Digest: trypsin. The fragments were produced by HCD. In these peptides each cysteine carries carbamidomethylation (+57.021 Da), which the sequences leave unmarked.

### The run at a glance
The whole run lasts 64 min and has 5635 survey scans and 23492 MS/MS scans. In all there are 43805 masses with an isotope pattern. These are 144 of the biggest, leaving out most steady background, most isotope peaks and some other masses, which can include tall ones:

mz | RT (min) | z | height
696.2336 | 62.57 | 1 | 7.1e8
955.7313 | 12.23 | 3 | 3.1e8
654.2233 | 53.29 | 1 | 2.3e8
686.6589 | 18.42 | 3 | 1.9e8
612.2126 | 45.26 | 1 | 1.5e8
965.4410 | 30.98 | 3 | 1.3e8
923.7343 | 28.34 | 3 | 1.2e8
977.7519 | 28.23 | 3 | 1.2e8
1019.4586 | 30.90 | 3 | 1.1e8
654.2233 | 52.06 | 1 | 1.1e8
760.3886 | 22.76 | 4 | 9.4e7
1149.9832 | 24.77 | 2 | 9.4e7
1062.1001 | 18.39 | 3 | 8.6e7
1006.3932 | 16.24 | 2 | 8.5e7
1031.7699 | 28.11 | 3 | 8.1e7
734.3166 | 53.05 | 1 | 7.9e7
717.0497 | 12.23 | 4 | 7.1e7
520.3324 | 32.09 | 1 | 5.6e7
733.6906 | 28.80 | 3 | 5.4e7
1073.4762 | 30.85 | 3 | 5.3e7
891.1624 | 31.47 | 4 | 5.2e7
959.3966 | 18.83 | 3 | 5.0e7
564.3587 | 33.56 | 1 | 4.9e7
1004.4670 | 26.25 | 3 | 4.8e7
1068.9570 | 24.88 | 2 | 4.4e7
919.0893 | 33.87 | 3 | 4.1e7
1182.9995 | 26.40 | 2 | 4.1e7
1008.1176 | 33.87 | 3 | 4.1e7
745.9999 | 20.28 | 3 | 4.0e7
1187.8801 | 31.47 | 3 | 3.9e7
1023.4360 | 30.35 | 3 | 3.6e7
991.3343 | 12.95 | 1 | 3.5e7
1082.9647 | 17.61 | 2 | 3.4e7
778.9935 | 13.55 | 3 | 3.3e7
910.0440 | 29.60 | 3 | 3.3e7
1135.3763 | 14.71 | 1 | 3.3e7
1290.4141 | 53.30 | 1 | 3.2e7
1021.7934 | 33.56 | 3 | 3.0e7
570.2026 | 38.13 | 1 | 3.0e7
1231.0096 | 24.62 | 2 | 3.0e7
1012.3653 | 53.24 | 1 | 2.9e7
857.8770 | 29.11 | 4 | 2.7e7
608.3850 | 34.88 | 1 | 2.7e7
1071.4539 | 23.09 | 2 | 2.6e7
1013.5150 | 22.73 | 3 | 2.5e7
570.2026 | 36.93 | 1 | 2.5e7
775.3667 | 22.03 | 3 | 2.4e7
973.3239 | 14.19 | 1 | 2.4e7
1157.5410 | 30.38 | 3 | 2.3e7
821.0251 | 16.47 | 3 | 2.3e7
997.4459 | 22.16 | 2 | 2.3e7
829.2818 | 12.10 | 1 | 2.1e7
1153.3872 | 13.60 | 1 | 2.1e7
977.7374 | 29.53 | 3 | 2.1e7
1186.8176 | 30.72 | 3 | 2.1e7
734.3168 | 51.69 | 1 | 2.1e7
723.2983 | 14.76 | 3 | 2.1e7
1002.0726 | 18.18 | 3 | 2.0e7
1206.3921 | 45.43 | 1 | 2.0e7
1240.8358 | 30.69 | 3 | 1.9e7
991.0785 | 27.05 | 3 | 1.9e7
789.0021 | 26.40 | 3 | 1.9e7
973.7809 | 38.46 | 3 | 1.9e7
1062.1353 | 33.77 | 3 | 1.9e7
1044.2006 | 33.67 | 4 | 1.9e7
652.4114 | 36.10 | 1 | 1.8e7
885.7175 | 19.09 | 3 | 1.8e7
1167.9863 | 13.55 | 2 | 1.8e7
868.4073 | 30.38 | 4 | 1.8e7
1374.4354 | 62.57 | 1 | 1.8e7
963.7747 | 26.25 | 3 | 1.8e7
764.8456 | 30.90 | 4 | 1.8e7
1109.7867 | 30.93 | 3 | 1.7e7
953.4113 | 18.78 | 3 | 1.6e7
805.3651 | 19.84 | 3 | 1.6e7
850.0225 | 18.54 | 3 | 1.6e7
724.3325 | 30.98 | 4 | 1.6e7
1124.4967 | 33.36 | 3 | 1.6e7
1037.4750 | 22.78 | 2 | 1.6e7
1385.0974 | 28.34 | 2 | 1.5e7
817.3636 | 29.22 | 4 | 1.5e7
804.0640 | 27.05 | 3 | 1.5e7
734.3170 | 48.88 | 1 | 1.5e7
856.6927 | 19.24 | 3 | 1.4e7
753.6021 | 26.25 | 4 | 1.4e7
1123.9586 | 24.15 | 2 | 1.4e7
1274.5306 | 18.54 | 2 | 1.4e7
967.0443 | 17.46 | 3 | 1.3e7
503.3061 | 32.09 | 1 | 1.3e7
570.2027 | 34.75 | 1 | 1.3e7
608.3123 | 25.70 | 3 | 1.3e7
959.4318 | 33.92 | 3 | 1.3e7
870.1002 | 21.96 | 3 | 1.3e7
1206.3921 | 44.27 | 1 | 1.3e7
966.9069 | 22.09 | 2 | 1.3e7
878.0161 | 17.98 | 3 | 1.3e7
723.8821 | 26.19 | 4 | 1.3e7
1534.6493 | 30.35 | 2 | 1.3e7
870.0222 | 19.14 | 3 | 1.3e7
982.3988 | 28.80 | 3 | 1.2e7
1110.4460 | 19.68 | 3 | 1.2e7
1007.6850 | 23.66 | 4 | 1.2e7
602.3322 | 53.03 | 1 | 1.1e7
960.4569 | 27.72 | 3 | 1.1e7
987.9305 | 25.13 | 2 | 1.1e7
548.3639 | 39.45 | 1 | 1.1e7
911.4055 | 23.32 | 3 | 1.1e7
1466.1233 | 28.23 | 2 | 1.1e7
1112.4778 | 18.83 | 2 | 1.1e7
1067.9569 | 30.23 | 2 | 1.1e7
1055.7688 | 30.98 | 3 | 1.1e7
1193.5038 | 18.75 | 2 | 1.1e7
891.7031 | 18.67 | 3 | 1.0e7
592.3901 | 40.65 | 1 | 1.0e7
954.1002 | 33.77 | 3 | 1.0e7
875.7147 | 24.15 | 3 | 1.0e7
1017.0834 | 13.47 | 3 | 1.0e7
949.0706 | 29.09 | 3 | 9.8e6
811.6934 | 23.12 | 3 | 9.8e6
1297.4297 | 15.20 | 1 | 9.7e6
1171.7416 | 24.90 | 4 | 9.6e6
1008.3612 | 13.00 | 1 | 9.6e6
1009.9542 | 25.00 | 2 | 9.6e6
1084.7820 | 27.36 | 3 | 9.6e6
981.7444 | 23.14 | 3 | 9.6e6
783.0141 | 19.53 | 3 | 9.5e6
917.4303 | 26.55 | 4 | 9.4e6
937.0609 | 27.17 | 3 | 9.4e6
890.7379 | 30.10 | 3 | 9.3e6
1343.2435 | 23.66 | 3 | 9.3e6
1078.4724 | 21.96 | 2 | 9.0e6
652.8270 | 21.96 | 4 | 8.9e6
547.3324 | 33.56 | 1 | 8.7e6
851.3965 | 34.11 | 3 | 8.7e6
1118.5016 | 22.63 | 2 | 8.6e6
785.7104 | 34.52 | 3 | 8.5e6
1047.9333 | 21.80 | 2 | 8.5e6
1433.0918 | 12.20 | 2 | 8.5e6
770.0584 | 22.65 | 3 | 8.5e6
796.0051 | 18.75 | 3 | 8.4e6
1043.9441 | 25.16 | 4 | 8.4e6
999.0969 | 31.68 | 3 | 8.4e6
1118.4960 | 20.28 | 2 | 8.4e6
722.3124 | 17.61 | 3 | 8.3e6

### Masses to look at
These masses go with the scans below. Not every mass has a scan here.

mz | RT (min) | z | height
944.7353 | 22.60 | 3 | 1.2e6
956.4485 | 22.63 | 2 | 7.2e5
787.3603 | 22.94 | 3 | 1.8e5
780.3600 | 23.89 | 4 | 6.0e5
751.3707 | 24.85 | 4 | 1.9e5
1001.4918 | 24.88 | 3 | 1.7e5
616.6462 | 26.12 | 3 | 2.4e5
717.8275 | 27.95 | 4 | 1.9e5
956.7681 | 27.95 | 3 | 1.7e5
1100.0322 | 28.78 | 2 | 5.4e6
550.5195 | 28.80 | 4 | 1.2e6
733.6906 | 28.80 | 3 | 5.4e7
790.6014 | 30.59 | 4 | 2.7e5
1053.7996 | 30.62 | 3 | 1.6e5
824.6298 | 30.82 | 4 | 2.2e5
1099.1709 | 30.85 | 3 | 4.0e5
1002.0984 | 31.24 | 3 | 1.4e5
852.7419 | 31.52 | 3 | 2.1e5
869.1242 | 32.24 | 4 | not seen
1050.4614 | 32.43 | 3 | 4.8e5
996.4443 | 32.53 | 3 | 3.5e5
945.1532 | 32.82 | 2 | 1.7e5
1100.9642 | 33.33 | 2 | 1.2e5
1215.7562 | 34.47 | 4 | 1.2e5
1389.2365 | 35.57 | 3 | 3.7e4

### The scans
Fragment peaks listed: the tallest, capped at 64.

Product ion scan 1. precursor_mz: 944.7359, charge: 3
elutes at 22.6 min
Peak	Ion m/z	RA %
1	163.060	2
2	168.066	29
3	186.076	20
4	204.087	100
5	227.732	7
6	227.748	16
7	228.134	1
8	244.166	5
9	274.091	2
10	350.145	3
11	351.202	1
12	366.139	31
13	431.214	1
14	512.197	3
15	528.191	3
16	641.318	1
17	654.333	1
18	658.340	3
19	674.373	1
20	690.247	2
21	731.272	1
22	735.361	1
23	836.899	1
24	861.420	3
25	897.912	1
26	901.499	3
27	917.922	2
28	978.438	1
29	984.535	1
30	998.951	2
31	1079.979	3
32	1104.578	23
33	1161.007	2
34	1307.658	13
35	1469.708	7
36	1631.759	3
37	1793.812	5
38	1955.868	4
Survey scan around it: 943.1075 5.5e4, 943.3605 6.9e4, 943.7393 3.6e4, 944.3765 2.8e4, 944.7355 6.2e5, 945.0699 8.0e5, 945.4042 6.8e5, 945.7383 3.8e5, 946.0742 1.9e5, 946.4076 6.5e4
Ions assigned: 244.17 (y2 +PK), 674.37 (y6), 228.13 (b2 +LN), 658.34 (b6), 641.32 (b6-17), 168.07 (HexNAc-2H2O oxonium), 186.08 (HexNAc-H2O oxonium), 204.09 (HexNAc oxonium), 366.14 (HexHexNAc oxonium), 512.20 (HexHexNAcFuc oxonium), 528.19 (Hex2HexNAc oxonium), 654.33 (Y2^2+), 735.36 (Y3^2+), 901.50 (Y0), 1104.58 (Y1), 1307.66 (Y2), 1469.71 (Y3), 1631.76 (Y4), 1793.81 (Y5), 431.21 (internal LTTD)
Sequence: LN(HexNAc4Hex6Fuc1)LTTDPK (prob. 90%)

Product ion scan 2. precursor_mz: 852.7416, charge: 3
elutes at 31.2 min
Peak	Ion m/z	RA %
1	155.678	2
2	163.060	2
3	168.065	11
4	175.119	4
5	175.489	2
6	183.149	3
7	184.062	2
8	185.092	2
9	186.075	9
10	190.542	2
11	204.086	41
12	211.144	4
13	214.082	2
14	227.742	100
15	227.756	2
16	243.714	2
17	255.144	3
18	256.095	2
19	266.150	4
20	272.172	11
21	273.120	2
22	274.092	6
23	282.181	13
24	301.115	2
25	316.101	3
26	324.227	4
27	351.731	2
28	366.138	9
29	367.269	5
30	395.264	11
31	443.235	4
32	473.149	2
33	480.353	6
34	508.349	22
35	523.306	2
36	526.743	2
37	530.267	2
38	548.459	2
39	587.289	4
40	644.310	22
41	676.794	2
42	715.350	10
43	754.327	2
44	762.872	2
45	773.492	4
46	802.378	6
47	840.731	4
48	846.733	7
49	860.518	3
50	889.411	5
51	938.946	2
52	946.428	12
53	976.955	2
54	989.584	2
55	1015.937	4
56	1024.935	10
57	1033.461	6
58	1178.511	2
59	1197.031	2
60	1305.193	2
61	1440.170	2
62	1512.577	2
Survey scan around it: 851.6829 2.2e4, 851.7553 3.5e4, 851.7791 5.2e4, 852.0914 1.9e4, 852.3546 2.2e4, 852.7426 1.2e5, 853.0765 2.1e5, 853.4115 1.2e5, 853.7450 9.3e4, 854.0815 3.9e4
Ions assigned: 175.12 (y1 +R), 272.17 (y2 +P), 443.24 (y4 +GN), 530.27 (y5 +S), 587.29 (y6 +G), 644.31 (y7 +G), 715.35 (y8 +A), 802.38 (y9 +S), 889.41 (y10 +S), 946.43 (y11 +G), 1033.46 (y12 +S), 1024.94 (y23^2+), 211.14 (b2 +LP), 324.23 (b3 +L), 395.26 (b4 +A), 508.35 (b5 +L), 773.49 (b8 +PPA), 860.52 (b9 +S), 255.14 (y2-17), 1015.94 (y23-18^2+), 183.15 (a2), 367.27 (a4), 480.35 (a5), 846.73 (precursor-18^3+), 266.15 (internal PPA), 273.12 (internal SQG), 282.18 (internal PLA)
Sequence: LPLALPPASQGCSSGSSGSSAGGSGNPR (prob. 99%)

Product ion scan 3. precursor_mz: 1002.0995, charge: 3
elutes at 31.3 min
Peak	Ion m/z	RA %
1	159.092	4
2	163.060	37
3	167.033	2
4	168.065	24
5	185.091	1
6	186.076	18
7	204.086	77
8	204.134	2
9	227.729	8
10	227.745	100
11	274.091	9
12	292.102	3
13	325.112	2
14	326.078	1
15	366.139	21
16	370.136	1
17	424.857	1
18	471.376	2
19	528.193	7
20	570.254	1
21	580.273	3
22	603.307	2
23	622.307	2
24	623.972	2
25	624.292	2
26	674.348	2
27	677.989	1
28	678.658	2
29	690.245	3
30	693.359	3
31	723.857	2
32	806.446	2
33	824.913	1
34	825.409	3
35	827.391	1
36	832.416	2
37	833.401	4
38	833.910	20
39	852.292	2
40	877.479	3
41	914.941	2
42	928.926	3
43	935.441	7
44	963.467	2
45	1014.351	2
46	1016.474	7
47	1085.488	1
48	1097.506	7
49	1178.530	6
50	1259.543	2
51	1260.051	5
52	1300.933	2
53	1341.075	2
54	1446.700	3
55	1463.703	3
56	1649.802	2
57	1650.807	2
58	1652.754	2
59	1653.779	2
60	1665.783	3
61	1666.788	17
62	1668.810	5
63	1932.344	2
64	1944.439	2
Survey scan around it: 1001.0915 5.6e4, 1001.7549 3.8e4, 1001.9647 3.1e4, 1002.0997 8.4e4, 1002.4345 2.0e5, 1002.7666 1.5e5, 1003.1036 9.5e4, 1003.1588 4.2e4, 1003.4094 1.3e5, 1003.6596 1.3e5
Ions assigned: 204.13 (y2 +GK), 580.27 (y6), 693.36 (y7 +I), 806.45 (y8 +I), 877.48 (y9 +A), 370.14 (b4-17), 570.25 (b6-17), 168.07 (HexNAc-2H2O oxonium), 186.08 (HexNAc-H2O oxonium), 204.09 (HexNAc oxonium), 366.14 (HexHexNAc oxonium), 528.19 (Hex2HexNAc oxonium), 623.97 (Y2^3+), 677.99 (Y3^3+), 833.91 (Y1^2+), 1097.51 (Y4^2+), 1178.53 (Y5^2+)
Sequence: QSNGSIAIISSMAGK, glycosylated (about 1541 Da of glycan, composition uncertain) (prob. 90%)

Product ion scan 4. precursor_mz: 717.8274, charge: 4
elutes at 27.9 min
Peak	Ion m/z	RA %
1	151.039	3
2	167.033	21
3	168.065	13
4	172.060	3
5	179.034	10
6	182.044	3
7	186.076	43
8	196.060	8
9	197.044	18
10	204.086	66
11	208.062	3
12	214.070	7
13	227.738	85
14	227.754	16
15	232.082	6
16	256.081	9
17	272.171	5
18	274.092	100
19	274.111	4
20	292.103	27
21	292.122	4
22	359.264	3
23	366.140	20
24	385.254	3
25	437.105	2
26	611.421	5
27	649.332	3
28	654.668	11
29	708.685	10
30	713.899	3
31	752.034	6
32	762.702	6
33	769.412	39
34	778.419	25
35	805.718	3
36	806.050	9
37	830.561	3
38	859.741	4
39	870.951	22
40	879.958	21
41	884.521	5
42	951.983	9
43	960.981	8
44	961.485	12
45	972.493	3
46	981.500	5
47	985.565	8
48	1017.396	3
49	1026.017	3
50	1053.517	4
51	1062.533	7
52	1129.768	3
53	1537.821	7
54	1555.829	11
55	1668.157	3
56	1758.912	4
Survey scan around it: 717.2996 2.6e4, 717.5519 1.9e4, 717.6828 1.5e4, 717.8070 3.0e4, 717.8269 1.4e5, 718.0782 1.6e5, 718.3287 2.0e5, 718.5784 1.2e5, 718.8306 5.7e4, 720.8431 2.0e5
Ions assigned: 272.17 (y2 +PR), 385.25 (y3 +L), 611.42 (y5 +II), 884.52 (y8 +TGD), 985.57 (y9 +T), 713.90 (y13^2+), 168.07 (HexNAc-2H2O oxonium), 186.08 (HexNAc-H2O oxonium), 204.09 (HexNAc oxonium), 274.09 (NeuAc-H2O oxonium), 292.10 (NeuAc oxonium), 366.14 (HexHexNAc oxonium), 778.42 (Y0^2+), 879.96 (Y1^2+), 1555.83 (Y0), 1758.91 (Y1)
Sequence: EPSEKTTGDIILPR + O-linked sugar of composition HexNAc2Hex2NeuAc2 (+1312.455 Da) (site open) (prob. 90%)

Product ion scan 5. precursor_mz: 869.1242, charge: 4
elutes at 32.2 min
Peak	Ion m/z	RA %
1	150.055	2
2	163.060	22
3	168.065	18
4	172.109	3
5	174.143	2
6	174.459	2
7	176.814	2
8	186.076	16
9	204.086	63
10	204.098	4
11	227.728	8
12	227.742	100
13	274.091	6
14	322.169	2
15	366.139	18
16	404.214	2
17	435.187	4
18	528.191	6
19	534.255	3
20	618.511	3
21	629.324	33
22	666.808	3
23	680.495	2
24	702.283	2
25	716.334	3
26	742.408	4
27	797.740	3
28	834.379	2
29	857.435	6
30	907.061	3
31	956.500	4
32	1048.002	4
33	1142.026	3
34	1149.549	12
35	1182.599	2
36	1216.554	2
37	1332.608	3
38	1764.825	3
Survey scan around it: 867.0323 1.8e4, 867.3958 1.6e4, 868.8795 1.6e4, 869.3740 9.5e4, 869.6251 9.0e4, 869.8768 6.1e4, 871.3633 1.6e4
Ions assigned: 404.21 (y3 +QEK), 629.32 (y5 +PQ), 742.41 (y6 +I), 857.44 (y7 +D), 956.50 (y8 +V), 435.19 (b4), 534.26 (b5 +V), 168.07 (HexNAc-2H2O oxonium), 186.08 (HexNAc-H2O oxonium), 204.09 (HexNAc oxonium), 366.14 (HexHexNAc oxonium), 528.19 (Hex2HexNAc oxonium), 1048.00 (Y0^2+), 1149.55 (Y1^2+)
Sequence: AEYAVAN(HexNAc2Hex6)DTGFVDIPQQEK (prob. 90%)

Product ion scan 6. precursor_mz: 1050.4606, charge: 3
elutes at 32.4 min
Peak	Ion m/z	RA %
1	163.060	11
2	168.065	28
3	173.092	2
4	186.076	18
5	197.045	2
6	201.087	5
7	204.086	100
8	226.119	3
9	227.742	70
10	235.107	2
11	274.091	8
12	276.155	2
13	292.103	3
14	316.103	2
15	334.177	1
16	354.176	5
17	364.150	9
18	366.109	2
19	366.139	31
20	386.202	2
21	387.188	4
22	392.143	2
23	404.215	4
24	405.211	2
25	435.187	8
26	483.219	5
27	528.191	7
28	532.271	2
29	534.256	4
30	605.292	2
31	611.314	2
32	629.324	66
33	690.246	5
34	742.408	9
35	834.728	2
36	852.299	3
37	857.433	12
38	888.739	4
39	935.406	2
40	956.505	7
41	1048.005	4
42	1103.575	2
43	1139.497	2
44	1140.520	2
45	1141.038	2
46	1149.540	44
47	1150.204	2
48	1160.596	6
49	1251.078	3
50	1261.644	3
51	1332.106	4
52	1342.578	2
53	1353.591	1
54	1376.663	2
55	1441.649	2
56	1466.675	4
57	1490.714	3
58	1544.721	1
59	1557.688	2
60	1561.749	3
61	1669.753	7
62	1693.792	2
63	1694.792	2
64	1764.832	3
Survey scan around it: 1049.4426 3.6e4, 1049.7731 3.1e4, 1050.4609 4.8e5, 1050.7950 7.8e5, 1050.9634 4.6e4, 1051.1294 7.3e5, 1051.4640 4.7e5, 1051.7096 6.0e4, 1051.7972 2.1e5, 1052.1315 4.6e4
Ions assigned: 276.16 (y2 +EK), 404.22 (y3 +Q), 532.27 (y4 +Q), 629.32 (y5 +P), 742.41 (y6 +I), 857.43 (y7 +D), 956.51 (y8 +V), 1103.58 (y9 +F), 1160.60 (y10 +G), 1261.64 (y11 +T), 1376.66 (y12 +D), 1490.71 (y13 +N), 1561.75 (y14 +A), 201.09 (b2 +AE), 364.15 (b3 +Y), 435.19 (b4 +A), 534.26 (b5 +V), 605.29 (b6 +A), 935.41 (b9 +NDT), 1139.50 (b11 +GF), 1353.59 (b13 +VD), 1466.68 (b14 +I), 386.20 (y3-18), 387.19 (y3-17), 611.31 (y5-18), 1544.72 (y14-17), 173.09 (a2), 168.07 (HexNAc-2H2O oxonium), 186.08 (HexNAc-H2O oxonium), 204.09 (HexNAc oxonium), 366.14 (HexHexNAc oxonium), 528.19 (Hex2HexNAc oxonium), 1048.01 (Y0^2+), 1149.54 (Y1^2+), 1251.08 (Y2^2+), 1332.11 (Y3^2+), 226.12 (internal PQ), 235.11 (internal YA), 334.18 (internal YAV), 354.18 (internal PQQ), 405.21 (internal YAVA), 483.22 (internal PQQE)
Sequence: AEYAVANDTGFVDIPQQEK carrying about 1054 Da of N-glycan of unsettled composition (prob. 90%)

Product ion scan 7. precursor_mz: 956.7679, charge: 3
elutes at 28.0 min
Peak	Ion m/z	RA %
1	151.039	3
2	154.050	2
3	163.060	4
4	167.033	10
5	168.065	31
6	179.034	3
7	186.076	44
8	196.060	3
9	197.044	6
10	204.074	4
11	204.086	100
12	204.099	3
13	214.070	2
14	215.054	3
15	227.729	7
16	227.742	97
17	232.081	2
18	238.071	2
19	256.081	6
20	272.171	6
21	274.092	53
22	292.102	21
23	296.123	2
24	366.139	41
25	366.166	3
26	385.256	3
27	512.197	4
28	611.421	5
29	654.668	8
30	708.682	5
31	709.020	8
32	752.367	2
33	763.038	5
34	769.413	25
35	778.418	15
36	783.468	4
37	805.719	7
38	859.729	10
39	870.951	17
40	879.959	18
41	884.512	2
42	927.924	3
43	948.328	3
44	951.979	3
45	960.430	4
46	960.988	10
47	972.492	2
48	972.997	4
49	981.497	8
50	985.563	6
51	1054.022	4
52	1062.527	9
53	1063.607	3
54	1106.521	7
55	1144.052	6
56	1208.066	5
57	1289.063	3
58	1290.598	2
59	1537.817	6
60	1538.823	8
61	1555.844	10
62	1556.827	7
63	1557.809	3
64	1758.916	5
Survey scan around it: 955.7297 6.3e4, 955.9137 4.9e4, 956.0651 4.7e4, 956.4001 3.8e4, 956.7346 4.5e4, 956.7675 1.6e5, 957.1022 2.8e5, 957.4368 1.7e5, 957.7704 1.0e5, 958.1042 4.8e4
Ions assigned: 272.17 (y2 +PR), 385.26 (y3 +L), 611.42 (y5 +II), 783.47 (y7 +GD), 884.51 (y8 +T), 985.56 (y9 +T), 296.12 (b3-18), 168.07 (HexNAc-2H2O oxonium), 186.08 (HexNAc-H2O oxonium), 204.09 (HexNAc oxonium), 274.09 (NeuAc-H2O oxonium), 292.10 (NeuAc oxonium), 366.14 (HexHexNAc oxonium), 778.42 (Y0^2+), 879.96 (Y1^2+), 1555.84 (Y0), 1758.92 (Y1)
Sequence: EPSEKTTGDIILPR with O-linked sugar of composition HexNAc2Hex2NeuAc2 (+1312.455 Da) (unlocalised) (prob. 90%)

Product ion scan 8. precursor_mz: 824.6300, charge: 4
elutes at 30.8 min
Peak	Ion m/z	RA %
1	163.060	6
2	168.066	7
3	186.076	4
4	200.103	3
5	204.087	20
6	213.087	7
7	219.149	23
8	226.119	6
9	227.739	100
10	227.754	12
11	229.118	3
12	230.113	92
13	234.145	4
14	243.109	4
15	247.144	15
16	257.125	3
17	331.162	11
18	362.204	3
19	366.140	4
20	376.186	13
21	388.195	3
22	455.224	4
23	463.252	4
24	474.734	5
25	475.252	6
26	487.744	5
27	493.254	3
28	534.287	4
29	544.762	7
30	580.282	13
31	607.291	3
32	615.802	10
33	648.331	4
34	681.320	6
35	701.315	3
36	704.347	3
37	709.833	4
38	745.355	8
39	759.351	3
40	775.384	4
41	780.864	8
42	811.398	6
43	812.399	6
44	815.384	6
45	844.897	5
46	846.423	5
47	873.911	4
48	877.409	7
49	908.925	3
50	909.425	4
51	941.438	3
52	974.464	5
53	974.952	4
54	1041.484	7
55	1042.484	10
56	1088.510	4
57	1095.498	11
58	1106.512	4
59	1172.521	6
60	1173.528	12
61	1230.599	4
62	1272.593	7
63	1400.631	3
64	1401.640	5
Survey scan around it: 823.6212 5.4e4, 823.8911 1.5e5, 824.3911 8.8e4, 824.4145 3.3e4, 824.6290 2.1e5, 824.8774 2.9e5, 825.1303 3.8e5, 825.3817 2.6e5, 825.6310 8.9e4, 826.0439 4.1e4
Ions assigned: 230.11 (y2 +PN), 331.16 (y3 +T), 1106.51 (y10), 704.35 (b6), 775.38 (b7 +A), 388.20 (b7^2+), 846.42 (b8 +A), 487.74 (b9^2+ +Q), 1088.51 (b10 +N), 544.76 (b10^2+), 580.28 (b11^2+ +A), 1230.60 (b12 +A), 615.80 (b12^2+), 681.32 (b13^2+ +M), 709.83 (b14^2+ +G), 745.36 (b15^2+ +A), 780.86 (b16^2+ +A), 844.90 (b17^2+ +Q), 908.93 (b19^2+ +GA), 1095.50 (b22^2+ +MNQ), 213.09 (y2-17), 607.29 (b12-17^2+), 1400.63 (b14-18), 1401.64 (b14-17), 701.32 (b14-17^2+), 200.10 (internal QA), 226.12 (internal QP), 243.11 (internal QN), 257.13 (internal QQ), 455.22 (internal QPQT), 493.25 (internal HVQQ), 909.43 (b19^2+ isotope)
Sequence: NPHVQQAAQNAAMGAAQGAMNQPQTQYSATPN (prob. 99%)

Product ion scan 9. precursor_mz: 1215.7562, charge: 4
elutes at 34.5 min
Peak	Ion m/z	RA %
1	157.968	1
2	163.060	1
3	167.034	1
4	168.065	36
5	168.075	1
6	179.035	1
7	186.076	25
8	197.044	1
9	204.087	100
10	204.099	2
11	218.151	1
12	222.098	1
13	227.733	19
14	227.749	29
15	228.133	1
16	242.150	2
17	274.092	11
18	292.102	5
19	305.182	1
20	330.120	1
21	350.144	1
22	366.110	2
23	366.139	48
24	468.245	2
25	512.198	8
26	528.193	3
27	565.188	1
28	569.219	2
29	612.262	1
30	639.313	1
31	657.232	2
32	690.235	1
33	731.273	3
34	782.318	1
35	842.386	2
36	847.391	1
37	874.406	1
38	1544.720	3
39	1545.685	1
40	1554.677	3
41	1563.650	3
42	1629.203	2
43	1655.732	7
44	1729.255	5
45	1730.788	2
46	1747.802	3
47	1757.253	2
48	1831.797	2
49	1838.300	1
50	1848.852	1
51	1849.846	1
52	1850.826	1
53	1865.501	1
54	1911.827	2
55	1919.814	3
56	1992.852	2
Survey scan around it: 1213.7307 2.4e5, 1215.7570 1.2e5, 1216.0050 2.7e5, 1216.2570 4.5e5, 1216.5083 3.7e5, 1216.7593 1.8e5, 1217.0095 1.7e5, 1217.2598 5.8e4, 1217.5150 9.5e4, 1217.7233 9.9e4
Ions assigned: 218.15 (y2 +AK), 305.18 (y3 +S), 468.25 (y4 +Y), 639.31 (y6 +GN), 1544.72 (y14), 242.15 (b2 +LQ), 847.39 (b8), 1563.65 (b13), 168.07 (HexNAc-2H2O oxonium), 186.08 (HexNAc-H2O oxonium), 204.09 (HexNAc oxonium), 366.14 (HexHexNAc oxonium), 512.20 (HexHexNAcFuc oxonium), 528.19 (Hex2HexNAc oxonium), 1655.73 (Y1^2+), 1757.25 (Y2^2+), 1838.30 (Y3^2+)
Sequence: LQAQDSGFYECYTPSTDTQYLGNYSAK plus an N-glycan near 1753 Da; its composition is open (prob. 90%)

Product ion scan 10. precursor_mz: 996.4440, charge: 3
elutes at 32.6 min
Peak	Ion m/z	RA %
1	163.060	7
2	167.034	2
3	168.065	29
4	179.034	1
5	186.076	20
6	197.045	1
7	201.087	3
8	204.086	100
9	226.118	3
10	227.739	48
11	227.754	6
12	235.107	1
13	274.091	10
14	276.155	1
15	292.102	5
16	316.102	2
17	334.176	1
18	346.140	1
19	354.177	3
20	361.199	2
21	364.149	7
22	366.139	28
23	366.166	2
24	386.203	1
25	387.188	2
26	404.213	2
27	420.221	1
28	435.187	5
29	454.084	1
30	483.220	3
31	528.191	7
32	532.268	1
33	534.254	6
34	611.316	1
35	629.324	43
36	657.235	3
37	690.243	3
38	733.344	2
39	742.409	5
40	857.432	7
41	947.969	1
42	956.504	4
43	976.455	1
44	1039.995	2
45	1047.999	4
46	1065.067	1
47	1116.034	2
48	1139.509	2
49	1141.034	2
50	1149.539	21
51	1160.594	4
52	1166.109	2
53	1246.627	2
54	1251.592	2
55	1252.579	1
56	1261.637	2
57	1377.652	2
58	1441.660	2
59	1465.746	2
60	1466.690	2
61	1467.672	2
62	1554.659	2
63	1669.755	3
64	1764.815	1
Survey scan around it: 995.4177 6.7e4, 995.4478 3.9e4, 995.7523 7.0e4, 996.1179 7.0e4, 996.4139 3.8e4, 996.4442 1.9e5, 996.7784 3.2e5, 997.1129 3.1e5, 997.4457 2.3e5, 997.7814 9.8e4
Ions assigned: 276.16 (y2 +EK), 404.21 (y3 +Q), 532.27 (y4 +Q), 629.32 (y5 +P), 742.41 (y6 +I), 857.43 (y7 +D), 956.50 (y8 +V), 1160.59 (y10 +GF), 1261.64 (y11 +T), 947.97 (y17^2+), 201.09 (b2 +AE), 364.15 (b3 +Y), 435.19 (b4 +A), 534.25 (b5 +V), 1139.51 (b11), 1466.69 (b14 +VDI), 386.20 (y3-18), 387.19 (y3-17), 611.32 (y5-18), 346.14 (b3-18), 168.07 (HexNAc-2H2O oxonium), 186.08 (HexNAc-H2O oxonium), 204.09 (HexNAc oxonium), 366.14 (HexHexNAc oxonium), 528.19 (Hex2HexNAc oxonium), 1048.00 (Y0^2+), 1149.54 (Y1^2+), 226.12 (internal PQ), 235.11 (internal YA), 334.18 (internal YAV), 354.18 (internal PQQ), 483.22 (internal PQQE)
Sequence: AEYAVANDTGFVDIPQQEK with an N-glycan of about 892 Da, composition not settled (prob. 90%)

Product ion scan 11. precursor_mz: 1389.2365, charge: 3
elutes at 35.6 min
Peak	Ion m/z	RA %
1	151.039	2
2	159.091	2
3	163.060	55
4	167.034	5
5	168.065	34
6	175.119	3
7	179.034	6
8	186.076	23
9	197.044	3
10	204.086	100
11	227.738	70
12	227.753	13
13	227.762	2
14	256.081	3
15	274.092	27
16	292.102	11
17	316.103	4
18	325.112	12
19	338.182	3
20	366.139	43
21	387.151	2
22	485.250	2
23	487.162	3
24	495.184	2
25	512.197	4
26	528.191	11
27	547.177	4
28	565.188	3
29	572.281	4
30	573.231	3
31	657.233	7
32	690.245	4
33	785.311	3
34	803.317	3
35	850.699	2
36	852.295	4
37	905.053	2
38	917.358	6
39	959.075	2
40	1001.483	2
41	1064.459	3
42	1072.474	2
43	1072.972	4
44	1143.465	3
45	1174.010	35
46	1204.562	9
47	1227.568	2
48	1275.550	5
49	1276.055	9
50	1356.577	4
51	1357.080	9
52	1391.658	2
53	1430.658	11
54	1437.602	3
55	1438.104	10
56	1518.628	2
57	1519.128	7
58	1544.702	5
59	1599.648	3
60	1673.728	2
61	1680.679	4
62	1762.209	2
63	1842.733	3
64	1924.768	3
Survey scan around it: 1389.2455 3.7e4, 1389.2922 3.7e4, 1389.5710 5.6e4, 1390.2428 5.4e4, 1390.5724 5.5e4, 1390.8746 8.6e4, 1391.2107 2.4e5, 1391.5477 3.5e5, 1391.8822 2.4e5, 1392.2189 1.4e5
Ions assigned: 175.12 (y1 +R), 338.18 (y2 +Y), 485.25 (y3 +F), 572.28 (y4 +S), 1001.48 (y8), 1227.57 (y10 +PE), 387.15 (b4), 573.23 (b5 +W), 803.32 (b7 +TE), 917.36 (b8 +N), 1143.47 (b10 +PE), 785.31 (b7-18), 168.07 (HexNAc-2H2O oxonium), 186.08 (HexNAc-H2O oxonium), 204.09 (HexNAc oxonium), 366.14 (HexHexNAc oxonium), 512.20 (HexHexNAcFuc oxonium), 528.19 (Hex2HexNAc oxonium), 850.70 (Y2^3+), 1072.47 (Y0^2+), 1174.01 (Y1^2+), 1275.55 (Y2^2+), 1356.58 (Y3^2+), 1437.60 (Y4^2+), 1518.63 (Y5^2+), 159.09 (imm W), 1072.97 (Y0^2+ isotope), 1276.06 (Y2^2+ isotope), 1357.08 (Y3^2+ isotope), 1438.10 (Y4^2+ isotope)
Sequence: AAEDWTENPEPFNASFYR plus an N-glycan near 2020 Da; its composition is open, taking the precursor as the M+2 isotope peak (prob. 90%)

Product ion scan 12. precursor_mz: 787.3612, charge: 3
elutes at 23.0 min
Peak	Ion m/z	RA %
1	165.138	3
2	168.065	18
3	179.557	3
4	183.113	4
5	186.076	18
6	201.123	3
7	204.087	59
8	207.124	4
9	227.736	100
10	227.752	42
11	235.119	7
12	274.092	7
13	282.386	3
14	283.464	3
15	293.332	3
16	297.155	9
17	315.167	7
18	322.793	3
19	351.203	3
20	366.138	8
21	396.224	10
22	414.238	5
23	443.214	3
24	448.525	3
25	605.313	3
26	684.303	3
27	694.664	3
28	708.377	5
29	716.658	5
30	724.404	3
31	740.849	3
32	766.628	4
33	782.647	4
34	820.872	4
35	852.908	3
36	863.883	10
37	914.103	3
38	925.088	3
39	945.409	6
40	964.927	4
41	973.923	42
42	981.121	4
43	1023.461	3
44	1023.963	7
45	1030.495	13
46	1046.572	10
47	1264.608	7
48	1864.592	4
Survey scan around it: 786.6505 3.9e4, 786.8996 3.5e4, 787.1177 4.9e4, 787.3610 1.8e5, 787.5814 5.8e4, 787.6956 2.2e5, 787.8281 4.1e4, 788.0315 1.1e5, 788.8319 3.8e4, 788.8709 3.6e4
Ions assigned: 1030.50 (y10), 1264.61 (y12 +PH), 863.88 (y16^2+), 945.41 (y17^2+ +Y), 973.92 (y18^2+ +G), 1023.46 (y19^2+ +V), 315.17 (b4), 414.24 (b5 +V), 964.93 (y18-18^2+), 297.16 (b4-18), 396.22 (b5-18), 1023.96 (y19^2+ isotope)
Sequence: GGVTVGYSCSQPHPSQGPTSNSR (prob. 90%)

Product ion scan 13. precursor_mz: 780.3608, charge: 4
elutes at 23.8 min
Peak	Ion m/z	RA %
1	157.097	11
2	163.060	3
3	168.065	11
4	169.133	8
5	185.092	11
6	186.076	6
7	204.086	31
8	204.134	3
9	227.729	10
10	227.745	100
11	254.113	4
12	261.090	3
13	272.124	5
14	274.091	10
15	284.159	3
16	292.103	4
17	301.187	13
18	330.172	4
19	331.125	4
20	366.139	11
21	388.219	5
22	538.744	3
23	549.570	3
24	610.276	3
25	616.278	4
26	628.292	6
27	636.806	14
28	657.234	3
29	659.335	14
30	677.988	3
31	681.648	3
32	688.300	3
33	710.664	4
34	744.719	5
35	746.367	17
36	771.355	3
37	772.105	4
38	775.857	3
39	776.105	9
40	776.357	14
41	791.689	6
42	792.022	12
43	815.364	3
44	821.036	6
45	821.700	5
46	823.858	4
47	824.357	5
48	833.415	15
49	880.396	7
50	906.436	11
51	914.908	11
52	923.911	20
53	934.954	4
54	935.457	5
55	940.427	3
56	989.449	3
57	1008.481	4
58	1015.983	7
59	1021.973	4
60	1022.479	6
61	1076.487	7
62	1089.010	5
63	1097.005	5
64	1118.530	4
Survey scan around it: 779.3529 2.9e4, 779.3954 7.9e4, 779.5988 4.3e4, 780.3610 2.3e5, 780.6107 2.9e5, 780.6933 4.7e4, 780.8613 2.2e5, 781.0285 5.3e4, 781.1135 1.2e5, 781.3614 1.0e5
Ions assigned: 204.13 (y2 +GK), 301.19 (y3 +P), 388.22 (y4 +S), 659.34 (y7 +PSS), 330.17 (y7^2+), 746.37 (y8 +S), 989.45 (y10 +NE), 1076.49 (y11 +S), 538.74 (y11^2+), 636.81 (y13^2+ +PV), 185.09 (b2 +SP), 272.12 (b3 +S), 823.86 (b17^2+), 549.57 (b17^3+), 880.40 (b18^2+ +I), 923.91 (b19^2+ +S), 616.28 (b19^3+), 1021.97 (b21^2+ +PV), 681.65 (b21^3+), 710.66 (b22^3+ +S), 791.69 (b24^3+ +NE), 284.16 (y3-17), 628.29 (y13-17^2+), 254.11 (b3-18), 914.91 (b19-18^2+), 157.10 (a2), 775.86 (precursor-18^4+), 776.11 (precursor-17^4+), 331.13 (internal SNE), 776.36 (precursor-17^4+ isotope), 792.02 (b24^3+ isotope), 824.36 (b17^2+ isotope), 1022.48 (b21^2+ isotope)
Sequence: SPSPSSPAAVN(deam)HHSSSDISPVSNESPSSSPGK (prob. 70%)

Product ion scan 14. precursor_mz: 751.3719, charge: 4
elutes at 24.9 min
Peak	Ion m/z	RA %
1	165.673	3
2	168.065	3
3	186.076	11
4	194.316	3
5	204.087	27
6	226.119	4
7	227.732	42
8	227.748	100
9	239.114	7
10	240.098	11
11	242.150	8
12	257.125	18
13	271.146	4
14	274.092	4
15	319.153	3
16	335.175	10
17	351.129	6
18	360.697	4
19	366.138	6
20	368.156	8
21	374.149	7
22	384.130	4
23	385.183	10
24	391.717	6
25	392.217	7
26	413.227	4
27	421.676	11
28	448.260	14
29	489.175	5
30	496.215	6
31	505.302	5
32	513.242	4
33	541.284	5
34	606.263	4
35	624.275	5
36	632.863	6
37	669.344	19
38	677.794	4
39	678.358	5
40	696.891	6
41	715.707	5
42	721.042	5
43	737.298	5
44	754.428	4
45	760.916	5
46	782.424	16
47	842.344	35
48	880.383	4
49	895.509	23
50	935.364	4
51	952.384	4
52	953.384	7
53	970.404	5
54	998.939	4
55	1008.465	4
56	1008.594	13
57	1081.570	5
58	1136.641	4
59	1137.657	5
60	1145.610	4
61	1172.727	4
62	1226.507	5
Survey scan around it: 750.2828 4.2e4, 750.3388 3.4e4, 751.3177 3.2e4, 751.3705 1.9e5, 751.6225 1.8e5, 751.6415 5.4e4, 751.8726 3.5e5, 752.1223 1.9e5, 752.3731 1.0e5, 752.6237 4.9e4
Ions assigned: 374.15 (y3 +HMS), 489.18 (y4 +N(deam)), 842.34 (y7 +PQQ), 421.68 (y7^2+), 970.40 (y8 +Q), 677.79 (y11^2+ +QQQ), 413.23 (b3 +RQQ), 541.28 (b4 +Q), 271.15 (b4^2+), 669.34 (b5 +Q), 335.18 (b5^2+), 782.42 (b6 +L), 391.72 (b6^2+), 895.51 (b7 +L), 448.26 (b7^2+), 1008.59 (b8 +I), 632.86 (b10^2+ +QQ), 696.89 (b11^2+ +Q), 760.92 (b12^2+ +Q), 952.38 (y8-18), 953.38 (y8-17), 754.43 (a6), 384.13 (internal N(deam)HM), 385.18 (internal QQQ), 513.24 (internal QQQQ), 606.26 (internal PQQN(deam)H), 737.30 (internal PQQN(deam)HM)
Sequence: RQQQQLLIQQQQQQQQQPQQN(deam)HMS (prob. 95%)

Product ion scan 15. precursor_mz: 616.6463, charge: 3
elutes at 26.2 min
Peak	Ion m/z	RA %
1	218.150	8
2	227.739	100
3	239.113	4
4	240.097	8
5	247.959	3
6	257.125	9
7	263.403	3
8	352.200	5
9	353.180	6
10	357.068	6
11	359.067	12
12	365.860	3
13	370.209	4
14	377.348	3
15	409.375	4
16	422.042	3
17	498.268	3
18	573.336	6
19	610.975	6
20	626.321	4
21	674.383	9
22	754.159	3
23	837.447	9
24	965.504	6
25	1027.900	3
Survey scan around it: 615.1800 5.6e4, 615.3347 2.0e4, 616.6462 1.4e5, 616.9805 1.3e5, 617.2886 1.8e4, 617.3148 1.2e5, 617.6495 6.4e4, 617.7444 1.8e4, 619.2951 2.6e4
Ions assigned: 218.15 (y2 +AK), 573.34 (y5 +NQL), 674.38 (y6 +T), 837.45 (y7 +Y), 965.50 (y8 +Q), 257.13 (b2 +QQ), 370.21 (b3 +L), 498.27 (b4 +Q), 626.32 (b5 +Q), 239.11 (b2-18), 240.10 (b2-17), 352.20 (b3-18), 353.18 (b3-17), 610.98 (precursor-17^3+)
Sequence: QQLQQEQQYTNQLAK (prob. 99%)

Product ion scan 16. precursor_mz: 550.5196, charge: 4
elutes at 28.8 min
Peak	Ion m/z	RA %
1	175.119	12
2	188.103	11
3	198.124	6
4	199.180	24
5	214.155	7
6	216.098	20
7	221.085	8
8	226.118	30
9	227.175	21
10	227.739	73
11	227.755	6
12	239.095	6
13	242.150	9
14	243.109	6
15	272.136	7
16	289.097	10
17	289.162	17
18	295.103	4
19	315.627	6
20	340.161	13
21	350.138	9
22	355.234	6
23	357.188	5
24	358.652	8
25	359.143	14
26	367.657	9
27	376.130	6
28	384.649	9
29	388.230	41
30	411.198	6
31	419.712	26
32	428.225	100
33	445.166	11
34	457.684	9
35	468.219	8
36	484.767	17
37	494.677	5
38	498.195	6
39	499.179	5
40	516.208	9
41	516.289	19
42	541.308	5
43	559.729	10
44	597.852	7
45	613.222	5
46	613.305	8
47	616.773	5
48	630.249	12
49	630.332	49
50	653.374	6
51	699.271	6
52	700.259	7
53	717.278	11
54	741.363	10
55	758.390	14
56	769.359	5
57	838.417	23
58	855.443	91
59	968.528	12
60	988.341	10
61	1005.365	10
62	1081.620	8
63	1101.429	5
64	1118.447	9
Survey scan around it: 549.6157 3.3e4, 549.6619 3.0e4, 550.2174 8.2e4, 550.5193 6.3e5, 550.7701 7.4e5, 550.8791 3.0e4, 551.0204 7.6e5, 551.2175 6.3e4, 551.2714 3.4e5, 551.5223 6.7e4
Ions assigned: 175.12 (y1 +R), 289.16 (y2 +N), 388.23 (y3 +V), 516.29 (y4 +Q), 630.33 (y5 +N), 758.39 (y6 +Q), 855.44 (y7 +P), 428.23 (y7^2+), 968.53 (y8 +I), 484.77 (y8^2+), 1081.62 (y9 +I), 541.31 (y9^2+), 597.85 (y10^2+ +I), 216.10 (b2 +NT), 445.17 (b4 +ND), 516.21 (b5 +A), 630.25 (b6 +N), 717.28 (b7 +S), 1005.37 (b9 +CQ), 1118.45 (b10 +I), 272.14 (y2-17), 613.31 (y5-17), 741.36 (y6-17), 838.42 (y7-17), 419.71 (y7-17^2+), 498.20 (b5-18), 499.18 (b5-17), 613.22 (b6-17), 699.27 (b7-18), 700.26 (b7-17), 988.34 (b9-17), 1101.43 (b10-17), 188.10 (a2), 198.12 (internal PQ-28), 199.18 (internal II-28), 214.16 (internal QI-28), 226.12 (internal PQ), 227.18 (internal II), 242.15 (internal QI), 243.11 (internal QN), 289.10 (internal CQ), 340.16 (internal PQN), 355.23 (internal QII), 376.13 (internal SCQ), 468.22 (internal PQNQ)
Sequence: NTNDANSCQIIIPQNQVNR (prob. 99%)

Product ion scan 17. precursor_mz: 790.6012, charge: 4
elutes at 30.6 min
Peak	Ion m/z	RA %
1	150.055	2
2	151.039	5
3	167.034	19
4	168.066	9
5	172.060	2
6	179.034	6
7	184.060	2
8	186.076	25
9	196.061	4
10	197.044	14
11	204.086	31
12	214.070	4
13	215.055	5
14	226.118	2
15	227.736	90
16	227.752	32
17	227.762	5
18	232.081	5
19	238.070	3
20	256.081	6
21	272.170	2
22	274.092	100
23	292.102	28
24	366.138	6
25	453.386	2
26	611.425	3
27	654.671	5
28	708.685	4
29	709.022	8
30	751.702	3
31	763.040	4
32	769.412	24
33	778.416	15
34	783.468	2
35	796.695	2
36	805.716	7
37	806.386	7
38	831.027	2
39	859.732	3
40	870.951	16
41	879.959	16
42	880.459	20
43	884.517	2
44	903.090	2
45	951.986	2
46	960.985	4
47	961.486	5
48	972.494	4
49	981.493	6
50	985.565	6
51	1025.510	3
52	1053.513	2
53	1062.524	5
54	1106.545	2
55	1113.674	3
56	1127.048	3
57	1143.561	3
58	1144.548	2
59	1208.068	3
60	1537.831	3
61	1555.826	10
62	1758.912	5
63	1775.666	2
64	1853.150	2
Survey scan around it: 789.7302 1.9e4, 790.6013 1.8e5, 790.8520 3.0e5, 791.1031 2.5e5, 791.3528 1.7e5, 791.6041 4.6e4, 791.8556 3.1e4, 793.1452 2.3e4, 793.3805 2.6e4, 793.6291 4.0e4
Ions assigned: 272.17 (y2 +PR), 611.43 (y5 +IIL), 783.47 (y7 +GD), 884.52 (y8 +T), 985.57 (y9 +T), 168.07 (HexNAc-2H2O oxonium), 186.08 (HexNAc-H2O oxonium), 204.09 (HexNAc oxonium), 274.09 (NeuAc-H2O oxonium), 292.10 (NeuAc oxonium), 366.14 (HexHexNAc oxonium), 778.42 (Y0^2+), 879.96 (Y1^2+), 1555.83 (Y0), 1758.91 (Y1), 880.46 (Y1^2+ isotope)
Sequence: EPSEKTTGDIILPR, carrying O-linked sugar of composition HexNAc2Hex2NeuAc3 (+1603.551 Da) at an undetermined site (prob. 90%)

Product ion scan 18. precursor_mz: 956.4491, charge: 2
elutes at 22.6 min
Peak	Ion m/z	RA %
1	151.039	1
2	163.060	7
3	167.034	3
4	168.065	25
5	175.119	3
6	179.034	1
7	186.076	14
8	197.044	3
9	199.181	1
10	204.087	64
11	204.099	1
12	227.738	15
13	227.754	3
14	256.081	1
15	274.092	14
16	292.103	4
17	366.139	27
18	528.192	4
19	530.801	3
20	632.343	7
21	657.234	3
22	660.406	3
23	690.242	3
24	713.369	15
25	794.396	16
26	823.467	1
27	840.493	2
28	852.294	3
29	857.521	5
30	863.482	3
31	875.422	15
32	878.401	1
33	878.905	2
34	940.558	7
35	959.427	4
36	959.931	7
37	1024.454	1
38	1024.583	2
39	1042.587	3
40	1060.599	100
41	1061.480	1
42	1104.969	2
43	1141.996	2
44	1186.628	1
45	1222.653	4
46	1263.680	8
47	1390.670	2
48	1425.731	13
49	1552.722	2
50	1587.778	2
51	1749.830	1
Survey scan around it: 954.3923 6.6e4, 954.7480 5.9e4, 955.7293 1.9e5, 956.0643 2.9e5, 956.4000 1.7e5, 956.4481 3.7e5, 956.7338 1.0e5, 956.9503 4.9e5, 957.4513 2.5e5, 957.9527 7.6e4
Ions assigned: no assignments
Sequence: no confident match

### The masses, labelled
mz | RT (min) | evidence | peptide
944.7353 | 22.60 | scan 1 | LN(HexNAc4Hex6Fuc1)LTTDPK
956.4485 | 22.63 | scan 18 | unknown
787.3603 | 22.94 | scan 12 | GGVTVGYSCSQPHPSQGPTSNSR
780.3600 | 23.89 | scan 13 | SPSPSSPAAVN(deam)HHSSSDISPVSNESPSSSPGK (uncertain)
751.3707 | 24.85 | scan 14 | RQQQQLLIQQQQQQQQQPQQN(deam)HMS
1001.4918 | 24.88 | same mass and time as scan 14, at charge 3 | RQQQQLLIQQQQQQQQQPQQN(deam)HMS
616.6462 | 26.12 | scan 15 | QQLQQEQQYTNQLAK
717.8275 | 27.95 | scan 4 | EPSEKTTGDIILPR, carrying O-linked sugar of composition HexNAc2Hex2NeuAc2 (+1312.455 Da) at an undetermined site
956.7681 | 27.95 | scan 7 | EPSEKTTGDIILPR, carrying O-linked sugar of composition HexNAc2Hex2NeuAc2 (+1312.455 Da) at an undetermined site
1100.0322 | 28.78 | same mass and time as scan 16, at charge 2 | NTNDANSCQIIIPQNQVNR
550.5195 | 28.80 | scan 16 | NTNDANSCQIIIPQNQVNR
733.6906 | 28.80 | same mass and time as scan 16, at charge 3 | NTNDANSCQIIIPQNQVNR
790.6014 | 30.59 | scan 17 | EPSEKTTGDIILPR + O-linked sugar of composition HexNAc2Hex2NeuAc3 (+1603.551 Da) (site open)
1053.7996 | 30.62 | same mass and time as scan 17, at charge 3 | EPSEKTTGDIILPR + O-linked sugar of composition HexNAc2Hex2NeuAc3 (+1603.551 Da) (site open)
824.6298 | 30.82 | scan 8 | NPHVQQAAQNAAMGAAQGAMNQPQTQYSATPN
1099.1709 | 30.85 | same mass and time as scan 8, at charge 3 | NPHVQQAAQNAAMGAAQGAMNQPQTQYSATPN
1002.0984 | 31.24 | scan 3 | QSNGSIAIISSMAGK plus an N-glycan near 1541 Da; its composition is open
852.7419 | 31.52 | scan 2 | LPLALPPASQGCSSGSSGSSAGGSGNPR
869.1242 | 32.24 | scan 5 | AEYAVAN(HexNAc2Hex6)DTGFVDIPQQEK
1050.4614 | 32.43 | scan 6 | AEYAVANDTGFVDIPQQEK plus an N-glycan near 1054 Da; its composition is open
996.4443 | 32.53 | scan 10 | AEYAVANDTGFVDIPQQEK plus an N-glycan near 892 Da; its composition is open
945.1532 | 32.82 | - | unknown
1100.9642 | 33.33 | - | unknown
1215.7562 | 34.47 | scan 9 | LQAQDSGFYECYTPSTDTQYLGNYSAK, glycosylated (about 1753 Da of glycan, composition uncertain)
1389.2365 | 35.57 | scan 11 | AAEDWTENPEPFNASFYR, glycosylated (about 2020 Da of glycan, composition uncertain), taking the precursor as the M+2 isotope peak